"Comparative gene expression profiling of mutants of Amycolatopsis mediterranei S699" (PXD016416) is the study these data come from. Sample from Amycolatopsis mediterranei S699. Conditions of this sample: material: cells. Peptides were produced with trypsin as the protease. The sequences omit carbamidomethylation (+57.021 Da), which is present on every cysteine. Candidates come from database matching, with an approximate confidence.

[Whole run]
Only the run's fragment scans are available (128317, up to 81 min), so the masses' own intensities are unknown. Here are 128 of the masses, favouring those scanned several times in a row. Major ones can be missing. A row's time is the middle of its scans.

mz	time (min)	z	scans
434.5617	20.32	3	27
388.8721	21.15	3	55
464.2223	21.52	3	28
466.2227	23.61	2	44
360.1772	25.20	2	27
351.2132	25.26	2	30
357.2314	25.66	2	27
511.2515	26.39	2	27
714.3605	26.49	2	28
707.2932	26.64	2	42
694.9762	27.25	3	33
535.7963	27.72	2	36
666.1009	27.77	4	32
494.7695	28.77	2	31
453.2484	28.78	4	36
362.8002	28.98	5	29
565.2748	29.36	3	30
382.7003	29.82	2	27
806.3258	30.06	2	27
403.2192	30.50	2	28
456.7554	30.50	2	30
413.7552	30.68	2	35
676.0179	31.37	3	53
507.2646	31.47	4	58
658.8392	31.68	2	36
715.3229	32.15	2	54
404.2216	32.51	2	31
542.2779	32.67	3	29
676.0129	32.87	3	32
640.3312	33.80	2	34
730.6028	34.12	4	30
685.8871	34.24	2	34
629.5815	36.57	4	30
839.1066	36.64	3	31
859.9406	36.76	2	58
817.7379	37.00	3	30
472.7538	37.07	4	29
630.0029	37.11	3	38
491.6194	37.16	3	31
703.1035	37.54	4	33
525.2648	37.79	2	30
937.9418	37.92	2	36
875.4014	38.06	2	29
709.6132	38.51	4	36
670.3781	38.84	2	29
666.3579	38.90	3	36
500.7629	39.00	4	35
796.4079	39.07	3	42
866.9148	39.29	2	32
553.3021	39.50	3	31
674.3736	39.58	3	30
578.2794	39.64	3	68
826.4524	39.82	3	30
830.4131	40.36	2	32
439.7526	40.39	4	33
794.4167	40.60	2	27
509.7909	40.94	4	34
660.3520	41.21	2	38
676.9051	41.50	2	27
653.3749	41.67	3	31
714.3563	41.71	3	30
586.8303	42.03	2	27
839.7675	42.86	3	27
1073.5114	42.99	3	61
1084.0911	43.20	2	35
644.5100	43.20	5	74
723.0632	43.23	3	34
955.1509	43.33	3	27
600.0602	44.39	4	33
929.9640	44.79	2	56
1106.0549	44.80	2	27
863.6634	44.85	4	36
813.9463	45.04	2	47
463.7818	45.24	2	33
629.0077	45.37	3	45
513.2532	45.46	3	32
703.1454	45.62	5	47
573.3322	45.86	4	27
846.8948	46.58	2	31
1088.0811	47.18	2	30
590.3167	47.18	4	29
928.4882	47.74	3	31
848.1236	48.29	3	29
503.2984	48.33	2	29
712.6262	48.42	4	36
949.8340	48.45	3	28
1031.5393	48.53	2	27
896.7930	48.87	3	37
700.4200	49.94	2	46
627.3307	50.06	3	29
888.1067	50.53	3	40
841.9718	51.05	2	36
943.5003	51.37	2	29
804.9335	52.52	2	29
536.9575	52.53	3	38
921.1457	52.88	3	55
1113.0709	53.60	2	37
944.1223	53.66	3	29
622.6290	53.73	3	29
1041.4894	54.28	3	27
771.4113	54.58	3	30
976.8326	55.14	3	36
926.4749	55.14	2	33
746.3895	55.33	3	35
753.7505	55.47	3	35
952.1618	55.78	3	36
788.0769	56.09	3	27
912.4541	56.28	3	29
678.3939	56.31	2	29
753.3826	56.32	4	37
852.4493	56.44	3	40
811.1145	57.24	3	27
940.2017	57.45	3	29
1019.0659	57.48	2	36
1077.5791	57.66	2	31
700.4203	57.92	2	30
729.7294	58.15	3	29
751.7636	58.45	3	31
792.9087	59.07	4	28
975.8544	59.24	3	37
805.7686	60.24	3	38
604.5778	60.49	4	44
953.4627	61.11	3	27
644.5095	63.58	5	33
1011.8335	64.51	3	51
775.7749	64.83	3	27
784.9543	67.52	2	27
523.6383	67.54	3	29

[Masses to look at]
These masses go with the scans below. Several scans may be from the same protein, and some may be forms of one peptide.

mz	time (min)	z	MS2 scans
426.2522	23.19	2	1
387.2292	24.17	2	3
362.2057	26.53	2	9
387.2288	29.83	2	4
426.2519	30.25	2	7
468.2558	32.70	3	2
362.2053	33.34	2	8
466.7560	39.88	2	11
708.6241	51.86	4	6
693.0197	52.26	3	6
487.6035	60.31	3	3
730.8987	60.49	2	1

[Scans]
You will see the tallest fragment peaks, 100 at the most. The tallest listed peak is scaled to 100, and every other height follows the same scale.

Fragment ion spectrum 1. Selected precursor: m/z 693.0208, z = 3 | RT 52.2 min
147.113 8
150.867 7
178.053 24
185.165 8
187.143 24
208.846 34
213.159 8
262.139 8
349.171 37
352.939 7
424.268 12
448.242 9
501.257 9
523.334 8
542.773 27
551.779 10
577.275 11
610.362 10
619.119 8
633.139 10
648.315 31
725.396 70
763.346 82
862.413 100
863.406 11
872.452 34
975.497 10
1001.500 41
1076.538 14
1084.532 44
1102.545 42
Peaks accounted for: y1 147.113, int LV-CO 185.165, int LV 213.159, y2 262.139, y3 349.171, b4 424.268, y4 448.242, b9²⁺ 501.257, b5 523.334, b10-H2O²⁺ 542.773, b10²⁺ 551.779, y5 577.275, b6 610.362, y6 648.315, b7 725.396, y7 763.346, y8 862.413, b8 872.452, y9 975.497, b9 1001.500, y10 1076.538, b10-H2O 1084.532, b10 1102.545
First choice: RPAVVSDFETLVDAEVSDK [secure, 99%]

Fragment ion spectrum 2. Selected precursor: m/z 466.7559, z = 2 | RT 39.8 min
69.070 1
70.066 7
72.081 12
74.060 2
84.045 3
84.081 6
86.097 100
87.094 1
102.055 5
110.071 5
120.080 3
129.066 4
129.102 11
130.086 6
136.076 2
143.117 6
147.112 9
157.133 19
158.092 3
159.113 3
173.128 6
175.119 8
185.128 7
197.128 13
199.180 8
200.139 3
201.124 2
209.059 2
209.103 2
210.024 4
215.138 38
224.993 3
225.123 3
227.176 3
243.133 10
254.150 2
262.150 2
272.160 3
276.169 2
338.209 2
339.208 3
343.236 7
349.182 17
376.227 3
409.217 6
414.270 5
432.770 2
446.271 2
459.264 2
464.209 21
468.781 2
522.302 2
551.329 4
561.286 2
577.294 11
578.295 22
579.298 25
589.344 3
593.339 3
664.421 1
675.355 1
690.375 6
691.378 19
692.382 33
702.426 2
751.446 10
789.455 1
Peaks accounted for: imm. E-H2O 84.045, imm. L/I 86.097, a1 102.055, y1-NH3 158.092, y1 175.119, int IL-CO 199.180, a2 215.138, b2-H2O 225.123, int IL 227.176, b2 243.133, y2 262.150, b3-H2O 338.209, y3 349.182, y4 464.209, y5 577.294, y6 690.375
First choice: EILLDSSR [secure, 99%]

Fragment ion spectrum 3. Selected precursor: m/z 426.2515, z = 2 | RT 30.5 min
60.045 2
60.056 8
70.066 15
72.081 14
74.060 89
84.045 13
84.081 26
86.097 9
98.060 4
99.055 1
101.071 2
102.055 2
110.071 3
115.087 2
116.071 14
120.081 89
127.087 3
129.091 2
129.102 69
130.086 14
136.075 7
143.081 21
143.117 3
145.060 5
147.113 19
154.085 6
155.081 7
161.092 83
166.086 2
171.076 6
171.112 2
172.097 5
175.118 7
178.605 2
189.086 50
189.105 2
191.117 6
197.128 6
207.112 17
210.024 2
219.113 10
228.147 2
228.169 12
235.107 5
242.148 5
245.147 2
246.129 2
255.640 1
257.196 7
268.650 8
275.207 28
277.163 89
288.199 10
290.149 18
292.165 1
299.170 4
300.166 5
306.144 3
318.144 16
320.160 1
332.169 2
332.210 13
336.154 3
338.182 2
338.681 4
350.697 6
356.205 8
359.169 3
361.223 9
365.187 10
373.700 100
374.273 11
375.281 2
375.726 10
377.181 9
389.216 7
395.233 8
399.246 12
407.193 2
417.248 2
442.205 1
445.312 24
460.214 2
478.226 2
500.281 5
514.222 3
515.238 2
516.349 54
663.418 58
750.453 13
Peaks accounted for: imm. S 60.045, imm. V 72.081, a1 74.060, imm. K-NH3 84.081, int AA-CO 115.087, imm. F 120.081, y1-H2O 129.102, y1-NH3 130.086, int AA 143.081, int AV-CO 143.117, y1 147.113, a2 161.092, b2-H2O 171.076, int AV 171.112, b2 189.086, int FA-CO 191.117, int SF-CO 207.112, int FA 219.113, int VK 228.169, int SF 235.107, int AAV 242.148, y2-H2O 257.196, y2 275.207, int FAA 290.149, int SFA 306.144, b3-H2O 318.144, y6²⁺ 332.210, b3 336.154, y3 374.273, y7²⁺ 375.726, int SFAA 377.181, int FAAV 389.216, b4 407.193, p-H2O²⁺ 417.248, y4 445.312, b5-H2O 460.214, b5 478.226, y5 516.349, y6 663.418, y7 750.453
First choice: TSFAAVKK [secure, 99%]

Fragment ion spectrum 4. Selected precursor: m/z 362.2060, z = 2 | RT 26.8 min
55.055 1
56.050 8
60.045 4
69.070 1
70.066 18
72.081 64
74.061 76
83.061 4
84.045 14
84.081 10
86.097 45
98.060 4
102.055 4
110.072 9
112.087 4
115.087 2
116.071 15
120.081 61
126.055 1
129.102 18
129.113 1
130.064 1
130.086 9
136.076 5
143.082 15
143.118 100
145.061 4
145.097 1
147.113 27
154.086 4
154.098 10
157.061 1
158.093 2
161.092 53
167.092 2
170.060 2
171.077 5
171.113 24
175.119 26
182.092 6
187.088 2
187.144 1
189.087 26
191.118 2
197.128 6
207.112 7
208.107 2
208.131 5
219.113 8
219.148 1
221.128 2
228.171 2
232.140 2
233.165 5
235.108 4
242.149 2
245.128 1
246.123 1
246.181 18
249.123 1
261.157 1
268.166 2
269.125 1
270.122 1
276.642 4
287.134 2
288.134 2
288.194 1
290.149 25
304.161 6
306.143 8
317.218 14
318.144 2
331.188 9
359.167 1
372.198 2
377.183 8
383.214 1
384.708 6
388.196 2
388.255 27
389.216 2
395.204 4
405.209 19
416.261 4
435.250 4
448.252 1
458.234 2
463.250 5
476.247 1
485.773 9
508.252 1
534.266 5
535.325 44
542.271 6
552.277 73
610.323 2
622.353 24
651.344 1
Against scan 3, this peptide measures about 128.09 Da lighter. Shared peaks include scan 3's b2 and y1. Shifted by that mass, divided by the ion's charge: scan 3's y3 to 246.181 (y2 here), y4 to 317.218 (y3 here), y5 to 388.255 (y4 here), y6 to 535.325 (y5 here), y6²⁺ to 268.166 (y5²⁺ here).
Peaks accounted for: imm. S 60.045, imm. V 72.081, a1 74.061, imm. K-NH3 84.081, int AA-CO 115.087, imm. F 120.081, y1-H2O 129.102, y1-NH3 130.086, int AA 143.082, int AV-CO 143.118, y1 147.113, a2 161.092, b2-H2O 171.077, int AV 171.113, b2 189.087, int FA-CO 191.118, int SF-CO 207.112, int FA 219.113, y2-H2O 228.171, int SF 235.108, int AAV 242.149, y2 246.181, y5²⁺ 268.166, int SFA-H2O 288.134, int FAA 290.149, int SFA 306.143, y3 317.218, b3-H2O 318.144, int SFAA 377.183, y4 388.255, int FAAV 389.216, y5 535.325, y6 622.353
First choice: TSFAAVK [secure, 99%]

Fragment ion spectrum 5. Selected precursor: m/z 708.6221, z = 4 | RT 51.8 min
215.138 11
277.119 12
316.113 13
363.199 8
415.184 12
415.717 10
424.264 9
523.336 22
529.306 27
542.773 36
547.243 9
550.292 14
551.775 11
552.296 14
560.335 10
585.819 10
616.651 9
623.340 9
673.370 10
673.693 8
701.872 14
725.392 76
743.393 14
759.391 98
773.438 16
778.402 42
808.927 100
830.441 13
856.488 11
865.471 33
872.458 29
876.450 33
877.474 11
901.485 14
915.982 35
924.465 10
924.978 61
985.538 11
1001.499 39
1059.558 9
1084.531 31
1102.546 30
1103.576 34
Compared with scan 1, this peptide measures about 754.42 Da heavier. Recurring here: scan 1's b4, b5, b7, b8, b9, b10 and b10²⁺.
Peaks accounted for: int TL 215.138, int FE 277.119, int DAE 316.113, b7²⁺ 363.199, b4 424.264, b5 523.336, b10-H2O²⁺ 542.773, b10²⁺ 551.775, y12²⁺ 552.296, y6 560.335, y15²⁺ 701.872, b7 725.392, y16²⁺ 759.391, y9 773.438, y17²⁺ 808.927, y18²⁺ 865.471, b8 872.458, y19²⁺ 915.982, b9 1001.499, b10-H2O 1084.531, b10 1102.546
First choice: RPAVVSDFETLVDAEVSDKGGVSGAVVK [probable, 90%]

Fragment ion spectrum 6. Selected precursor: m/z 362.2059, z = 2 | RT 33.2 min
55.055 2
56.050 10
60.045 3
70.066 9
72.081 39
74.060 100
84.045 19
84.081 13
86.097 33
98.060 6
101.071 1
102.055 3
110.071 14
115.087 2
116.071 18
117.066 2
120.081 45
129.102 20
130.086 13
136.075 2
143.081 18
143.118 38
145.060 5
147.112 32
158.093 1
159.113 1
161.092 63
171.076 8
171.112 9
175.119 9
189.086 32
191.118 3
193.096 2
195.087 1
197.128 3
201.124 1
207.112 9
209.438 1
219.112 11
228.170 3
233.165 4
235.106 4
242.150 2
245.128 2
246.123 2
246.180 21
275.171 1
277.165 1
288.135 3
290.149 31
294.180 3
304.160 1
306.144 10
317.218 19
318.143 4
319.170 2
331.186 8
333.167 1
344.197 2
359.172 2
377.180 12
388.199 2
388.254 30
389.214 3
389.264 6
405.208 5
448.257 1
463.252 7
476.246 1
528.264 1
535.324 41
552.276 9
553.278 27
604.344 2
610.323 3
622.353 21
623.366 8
Same precursor as scan 4, but 6 min later. The peaks in common include that scan's b2, y1, y2, y3, y4, y5 and y6.
Peaks accounted for: imm. S 60.045, imm. V 72.081, a1 74.060, imm. K-NH3 84.081, int AA-CO 115.087, imm. F 120.081, y1-H2O 129.102, y1-NH3 130.086, int AA 143.081, int AV-CO 143.118, y1 147.112, a2 161.092, b2-H2O 171.076, int AV 171.112, b2 189.086, int FA-CO 191.118, int SF-CO 207.112, int FA 219.112, y2-H2O 228.170, int SF 235.106, int AAV 242.150, y2 246.180, int SFA-H2O 288.135, int FAA 290.149, int SFA 306.144, y3 317.218, b3-H2O 318.143, int SFAA 377.180, y4 388.254, int FAAV 389.214, y5 535.324, y6-H2O 604.344, y6 622.353
First choice: TSFAAVK [secure, 99%]

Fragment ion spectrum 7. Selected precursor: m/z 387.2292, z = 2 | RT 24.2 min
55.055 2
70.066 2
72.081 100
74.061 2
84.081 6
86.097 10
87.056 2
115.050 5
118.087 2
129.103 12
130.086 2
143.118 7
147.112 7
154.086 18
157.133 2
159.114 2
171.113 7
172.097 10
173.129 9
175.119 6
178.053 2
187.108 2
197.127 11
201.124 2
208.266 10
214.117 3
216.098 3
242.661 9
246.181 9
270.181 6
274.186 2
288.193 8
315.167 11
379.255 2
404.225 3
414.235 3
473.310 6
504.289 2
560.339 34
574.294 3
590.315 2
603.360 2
Peaks accounted for: imm. V 72.081, imm. K-NH3 84.081, a2 87.056, b2 115.050, y1-H2O 129.103, y1-NH3 130.086, int AV-CO 143.118, y1 147.112, int VS-CO 159.114, int AV 171.113, int VS 187.108, b3 214.117, int SGA 216.098, y2 246.181, int AVV 270.181, int VSGA 315.167, y5 473.310, y6 560.339
First choice: GGVSGAVVK [secure, 99%]

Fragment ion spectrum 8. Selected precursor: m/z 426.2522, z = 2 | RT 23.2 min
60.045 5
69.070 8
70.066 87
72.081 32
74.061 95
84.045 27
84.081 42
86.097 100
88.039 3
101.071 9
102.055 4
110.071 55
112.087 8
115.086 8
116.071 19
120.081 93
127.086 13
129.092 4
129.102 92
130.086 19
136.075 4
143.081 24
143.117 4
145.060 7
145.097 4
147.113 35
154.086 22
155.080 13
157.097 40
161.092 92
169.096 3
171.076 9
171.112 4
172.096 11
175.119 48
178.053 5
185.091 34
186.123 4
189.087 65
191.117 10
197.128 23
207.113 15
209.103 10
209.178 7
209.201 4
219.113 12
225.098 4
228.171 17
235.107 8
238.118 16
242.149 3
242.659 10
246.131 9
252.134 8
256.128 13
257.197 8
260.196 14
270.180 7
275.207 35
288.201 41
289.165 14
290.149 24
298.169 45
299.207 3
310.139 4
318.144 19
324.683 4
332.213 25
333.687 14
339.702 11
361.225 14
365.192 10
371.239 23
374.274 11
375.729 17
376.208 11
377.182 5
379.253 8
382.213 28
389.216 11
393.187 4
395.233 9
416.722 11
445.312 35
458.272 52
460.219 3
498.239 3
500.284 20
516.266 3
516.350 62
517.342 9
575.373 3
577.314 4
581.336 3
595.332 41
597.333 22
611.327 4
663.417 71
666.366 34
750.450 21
The same precursor as scan 3, but 7 min earlier. The peaks in common include that scan's y2, y3, y4, y5, y6, y6²⁺, y7 and y7²⁺.
Peaks accounted for: imm. S 60.045, imm. V 72.081, a1 74.061, imm. K-NH3 84.081, imm. F 120.081, y1-H2O 129.102, y1-NH3 130.086, y1 147.113, a2 161.092, b2-H2O 171.076, b2 189.087, int AAV 242.149, y2-H2O 257.197, y2 275.207, int FAA 290.149, int AVK 299.207, b3-H2O 318.144, y6²⁺ 332.213, y3 374.274, y7²⁺ 375.729, int SFAA 377.182, int FAAV 389.216, y4 445.312, b5-H2O 460.219, y5 516.350, y6 663.417, y7 750.450
First choice: TSFAAVKK [secure, 99%]

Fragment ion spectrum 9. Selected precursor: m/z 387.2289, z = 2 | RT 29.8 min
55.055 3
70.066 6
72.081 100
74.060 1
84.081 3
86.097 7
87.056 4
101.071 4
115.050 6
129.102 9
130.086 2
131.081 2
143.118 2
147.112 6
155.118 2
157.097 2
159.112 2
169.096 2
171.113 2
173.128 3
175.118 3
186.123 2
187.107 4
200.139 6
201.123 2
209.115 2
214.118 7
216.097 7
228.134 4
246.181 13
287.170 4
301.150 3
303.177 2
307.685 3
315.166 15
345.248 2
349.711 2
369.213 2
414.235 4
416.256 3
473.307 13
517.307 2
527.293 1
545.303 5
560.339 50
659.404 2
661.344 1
Same precursor as scan 7, but 6 min later. The peaks in common include that scan's b2, b3, y1, y2, y5 and y6.
Peaks accounted for: imm. V 72.081, imm. K-NH3 84.081, a2 87.056, b2 115.050, y1-H2O 129.102, y1-NH3 130.086, int AV-CO 143.118, y1 147.112, int GV 157.097, int VS-CO 159.112, int VS-H2O 169.096, int AV 171.113, a3 186.123, int VS 187.107, b3 214.118, int SGA 216.097, int GAV 228.134, y2 246.181, b4 301.150, int VSGA 315.166, y3 345.248, y8-H2O²⁺ 349.711, y5 473.307, y6 560.339, y7 659.404
First choice: GGVSGAVVK [secure, 99%]

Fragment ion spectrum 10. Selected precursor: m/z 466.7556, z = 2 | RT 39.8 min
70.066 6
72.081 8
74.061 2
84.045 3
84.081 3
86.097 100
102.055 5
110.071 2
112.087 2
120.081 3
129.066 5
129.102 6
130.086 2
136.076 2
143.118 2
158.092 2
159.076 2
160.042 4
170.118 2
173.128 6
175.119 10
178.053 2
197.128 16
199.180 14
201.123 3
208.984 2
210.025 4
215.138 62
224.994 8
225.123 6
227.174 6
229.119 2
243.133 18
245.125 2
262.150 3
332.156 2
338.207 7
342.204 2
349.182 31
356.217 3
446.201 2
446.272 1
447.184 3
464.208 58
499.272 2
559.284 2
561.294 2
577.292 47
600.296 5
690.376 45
Same precursor as scan 2 and at about the same time. The peaks in common include scan 2's b2, y1, y2, y3, y4, y5 and y6.
Peaks accounted for: imm. E-H2O 84.045, imm. L/I 86.097, a1 102.055, imm. R-NH3 112.087, y1-NH3 158.092, y1 175.119, int IL-CO 199.180, int LD-CO 201.123, a2 215.138, b2-H2O 225.123, int IL 227.174, int LD 229.119, b2 243.133, y2-NH3 245.125, y2 262.150, y3-NH3 332.156, b3-H2O 338.207, int LLD 342.204, y3 349.182, b3 356.217, y4-H2O 446.201, y4-NH3 447.184, y4 464.208, y5-H2O 559.284, y5 577.292, y6 690.376
First choice: EILLDSSR [secure, 99%]

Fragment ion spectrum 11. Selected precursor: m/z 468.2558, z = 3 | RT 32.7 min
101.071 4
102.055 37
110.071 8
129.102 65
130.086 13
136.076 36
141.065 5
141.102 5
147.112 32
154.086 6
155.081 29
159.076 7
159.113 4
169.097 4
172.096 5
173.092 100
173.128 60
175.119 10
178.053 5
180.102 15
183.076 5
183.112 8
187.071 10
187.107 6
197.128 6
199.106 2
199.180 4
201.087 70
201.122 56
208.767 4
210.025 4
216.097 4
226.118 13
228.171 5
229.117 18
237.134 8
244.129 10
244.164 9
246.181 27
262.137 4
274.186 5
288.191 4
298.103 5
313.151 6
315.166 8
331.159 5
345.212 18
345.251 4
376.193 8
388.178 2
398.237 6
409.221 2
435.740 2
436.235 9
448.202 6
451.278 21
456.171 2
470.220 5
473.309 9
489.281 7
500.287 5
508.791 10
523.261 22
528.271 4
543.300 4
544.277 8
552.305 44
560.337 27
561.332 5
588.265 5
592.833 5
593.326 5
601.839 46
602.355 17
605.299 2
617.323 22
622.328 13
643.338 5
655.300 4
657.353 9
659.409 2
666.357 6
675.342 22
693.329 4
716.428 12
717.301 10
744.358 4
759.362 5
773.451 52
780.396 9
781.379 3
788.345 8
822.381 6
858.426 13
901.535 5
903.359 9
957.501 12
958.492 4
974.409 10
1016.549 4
Against scan 7, this peptide measures about 629.30 Da heavier. Shared peaks include scan 7's y1, y2, y5 and y6. Moved by the same mass: scan 7's b2 to 744.358 (b8 here).
Peaks accounted for: imm. E 102.055, y1-H2O 129.102, y1-NH3 130.086, y1 147.112, int VS-CO 159.113, int VS-H2O 169.097, a2 173.092, y3²⁺ 173.128, b2-H2O 183.076, int VS 187.107, b2 201.087, int EV-CO 201.122, int SGA 216.097, y2-H2O 228.171, int EV 229.117, int DK 244.129, y2 246.181, int SDK-H2O 313.151, int VSGA 315.166, int SDK 331.159, y3 345.251, y10²⁺ 451.278, y5 473.309, y11²⁺ 508.791, y12-H2O²⁺ 543.300, y12²⁺ 552.305, y6 560.337, y13-H2O²⁺ 592.833, y13-NH3²⁺ 593.326, y13²⁺ 601.839, y14-H2O²⁺ 657.353, y7 659.409, y14²⁺ 666.357, y8 716.428, b8 744.358, y9 773.451, y10 901.535
First choice: AEVSDKGGVSGAVVK [secure, 99%]

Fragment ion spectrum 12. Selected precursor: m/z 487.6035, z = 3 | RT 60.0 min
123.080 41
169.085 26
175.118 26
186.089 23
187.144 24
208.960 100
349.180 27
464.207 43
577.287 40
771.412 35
Against scan 2, the neutral mass is about 528.29 Da heavier. Shared peaks include scan 2's y1, y3, y4 and y5. Shifted by that mass: scan 2's b2 to 771.412 (b7 here).
Peaks accounted for: y1 175.118, y3 349.180, y4 464.207, y5 577.287, b7 771.412
First choice: ADTLKEILLDSSR [probable, 90%]

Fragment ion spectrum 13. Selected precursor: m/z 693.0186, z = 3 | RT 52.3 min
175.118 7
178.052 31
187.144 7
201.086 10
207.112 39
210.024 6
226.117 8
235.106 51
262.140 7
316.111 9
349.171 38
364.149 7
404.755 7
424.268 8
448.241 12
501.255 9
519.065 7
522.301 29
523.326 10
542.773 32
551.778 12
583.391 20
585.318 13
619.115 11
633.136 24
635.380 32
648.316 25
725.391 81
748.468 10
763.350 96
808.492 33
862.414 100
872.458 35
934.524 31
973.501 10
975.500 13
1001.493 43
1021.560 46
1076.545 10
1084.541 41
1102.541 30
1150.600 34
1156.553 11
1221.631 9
Same precursor as scan 1 and at about the same time. Shared peaks include that scan's y2, y3, y4, y6, y7, y8, y9 and y10.
Peaks accounted for: int AE 201.086, y2 262.140, int DAE 316.111, y3 349.171, b4 424.268, y4 448.241, b9²⁺ 501.255, b5 523.326, b10-H2O²⁺ 542.773, b10²⁺ 551.778, y6 648.316, b7 725.391, y7 763.350, y8 862.414, b8 872.458, y9 975.500, b9 1001.493, y10 1076.545, b10-H2O 1084.541, b10 1102.541
First choice: RPAVVSDFETLVDAEVSDK [secure, 99%]
Likely co-fragmented peptide: YAESGELLSFLR (2+, m/z 692.85): y1 175.118, b2 235.106, b3 364.149, y4 522.301, y6 748.468, y9 1021.560

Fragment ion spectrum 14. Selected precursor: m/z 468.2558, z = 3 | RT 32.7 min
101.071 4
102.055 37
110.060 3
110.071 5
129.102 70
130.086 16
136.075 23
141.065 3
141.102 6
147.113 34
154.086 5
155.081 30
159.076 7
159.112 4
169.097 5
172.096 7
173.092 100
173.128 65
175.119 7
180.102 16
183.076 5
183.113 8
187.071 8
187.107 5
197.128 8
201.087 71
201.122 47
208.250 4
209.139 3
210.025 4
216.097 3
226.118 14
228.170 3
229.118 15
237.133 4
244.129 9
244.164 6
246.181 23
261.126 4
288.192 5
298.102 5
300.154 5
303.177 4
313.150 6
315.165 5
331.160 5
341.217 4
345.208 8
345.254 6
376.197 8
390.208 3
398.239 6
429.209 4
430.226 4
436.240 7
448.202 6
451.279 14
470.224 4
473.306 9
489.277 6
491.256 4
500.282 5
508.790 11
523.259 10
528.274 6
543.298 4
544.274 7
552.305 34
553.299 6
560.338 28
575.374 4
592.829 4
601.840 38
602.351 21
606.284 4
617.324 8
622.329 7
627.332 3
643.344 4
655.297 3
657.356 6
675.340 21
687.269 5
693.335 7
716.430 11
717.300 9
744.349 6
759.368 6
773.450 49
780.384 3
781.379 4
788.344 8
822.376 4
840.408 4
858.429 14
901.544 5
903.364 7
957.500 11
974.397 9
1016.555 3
The same precursor as scan 11 and at about the same time. Recurring here: scan 11's y6, y8, y9, y10, y10²⁺, y11²⁺, y12²⁺ and y13²⁺.
Peaks accounted for: imm. E 102.055, y1-H2O 129.102, y1-NH3 130.086, y1 147.113, int VS-CO 159.112, int VS-H2O 169.097, a2 173.092, y3²⁺ 173.128, b2-H2O 183.076, int VS 187.107, b2 201.087, int EV-CO 201.122, int SGA 216.097, y2-H2O 228.170, int EV 229.118, int DK 244.129, y2 246.181, b3 300.154, int SDK-H2O 313.150, int VSGA 315.165, int SDK 331.160, int VSDK 430.226, y10²⁺ 451.279, y5 473.306, y11-NH3²⁺ 500.282, y11²⁺ 508.790, y12-H2O²⁺ 543.298, y12²⁺ 552.305, y6 560.338, y13-H2O²⁺ 592.829, y13²⁺ 601.840, y14-H2O²⁺ 657.356, y8 716.430, b8 744.349, y9 773.450, y10 901.544
First choice: AEVSDKGGVSGAVVK [secure, 99%]

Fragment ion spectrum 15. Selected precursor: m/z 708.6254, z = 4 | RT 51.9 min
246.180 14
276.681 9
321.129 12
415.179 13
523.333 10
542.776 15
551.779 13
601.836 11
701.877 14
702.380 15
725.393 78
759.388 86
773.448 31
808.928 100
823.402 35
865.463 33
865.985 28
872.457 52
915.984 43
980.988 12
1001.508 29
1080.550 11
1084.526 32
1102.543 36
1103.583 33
The same precursor as scan 5 and at about the same time. The peaks in common include scan 5's b10, b10²⁺, y9, y15²⁺, y16²⁺, y17²⁺, y18²⁺ and y19²⁺.
Peaks accounted for: y2 246.180, int VDAE 415.179, b5 523.333, b10-H2O²⁺ 542.776, b10²⁺ 551.779, y13²⁺ 601.836, y15²⁺ 701.877, y15²⁺ iso1 702.380, b7 725.393, y16²⁺ 759.388, y9 773.448, y17²⁺ 808.928, y18²⁺ 865.463, b8 872.457, y19²⁺ 915.984, b9 1001.508, b10-H2O 1084.526, b10 1102.543
First choice: RPAVVSDFETLVDAEVSDKGGVSGAVVK [probable, 90%]

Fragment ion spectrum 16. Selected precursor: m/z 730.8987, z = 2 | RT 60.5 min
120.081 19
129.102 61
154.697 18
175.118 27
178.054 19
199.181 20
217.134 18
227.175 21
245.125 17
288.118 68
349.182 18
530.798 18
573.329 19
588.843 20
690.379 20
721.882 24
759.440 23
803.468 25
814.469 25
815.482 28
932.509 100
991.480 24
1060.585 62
Compared with scan 2, this peptide measures about 528.29 Da heavier. Shared peaks include scan 2's y1, y3 and y6.
Peaks accounted for: y1 175.118, int IL-CO 199.181, int IL 227.175, y2-NH3 245.125, b3 288.118, y3 349.182, y9²⁺ 530.798, y6 690.379, p-H2O²⁺ 721.882, y7 803.468, y8 932.509, y9 1060.585
First choice: ADTLKEILLDSSR [secure, 99%]

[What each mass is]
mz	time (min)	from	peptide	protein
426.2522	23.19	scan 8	TSFAAVKK	Uncharacterized protein (A0A9R0NQ29)
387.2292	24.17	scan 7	GGVSGAVVK	Uncharacterized protein (A0A9R0NQ29)
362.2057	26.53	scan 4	TSFAAVK	Uncharacterized protein (A0A9R0NQ29)
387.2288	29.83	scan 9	GGVSGAVVK	Uncharacterized protein (A0A9R0NQ29)
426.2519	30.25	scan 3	TSFAAVKK	Uncharacterized protein (A0A9R0NQ29)
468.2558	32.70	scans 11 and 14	AEVSDKGGVSGAVVK	Uncharacterized protein (A0A9R0NQ29)
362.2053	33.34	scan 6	TSFAAVK	Uncharacterized protein (A0A9R0NQ29)
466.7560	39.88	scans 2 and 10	EILLDSSR	Uncharacterized protein (A0A9R0NQ29)
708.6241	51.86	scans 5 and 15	RPAVVSDFETLVDAEVSDKGGVSGAVVK	Uncharacterized protein (A0A9R0NQ29)
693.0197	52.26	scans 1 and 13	RPAVVSDFETLVDAEVSDK	Uncharacterized protein (A0A9R0NQ29)
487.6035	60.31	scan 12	ADTLKEILLDSSR	Uncharacterized protein (A0A9R0NQ29)
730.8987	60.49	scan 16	ADTLKEILLDSSR	Uncharacterized protein (A0A9R0NQ29)

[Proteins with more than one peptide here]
- Scans 1, 2, 3, 4, 5, 6, 7, 8, 9, 10, 11, 12, 13, 14, 15 and 16: 8 peptides of Uncharacterized protein (RAM_00165, A0A9R0NQ29). These scans cover residues 2-50 of its 150 residues.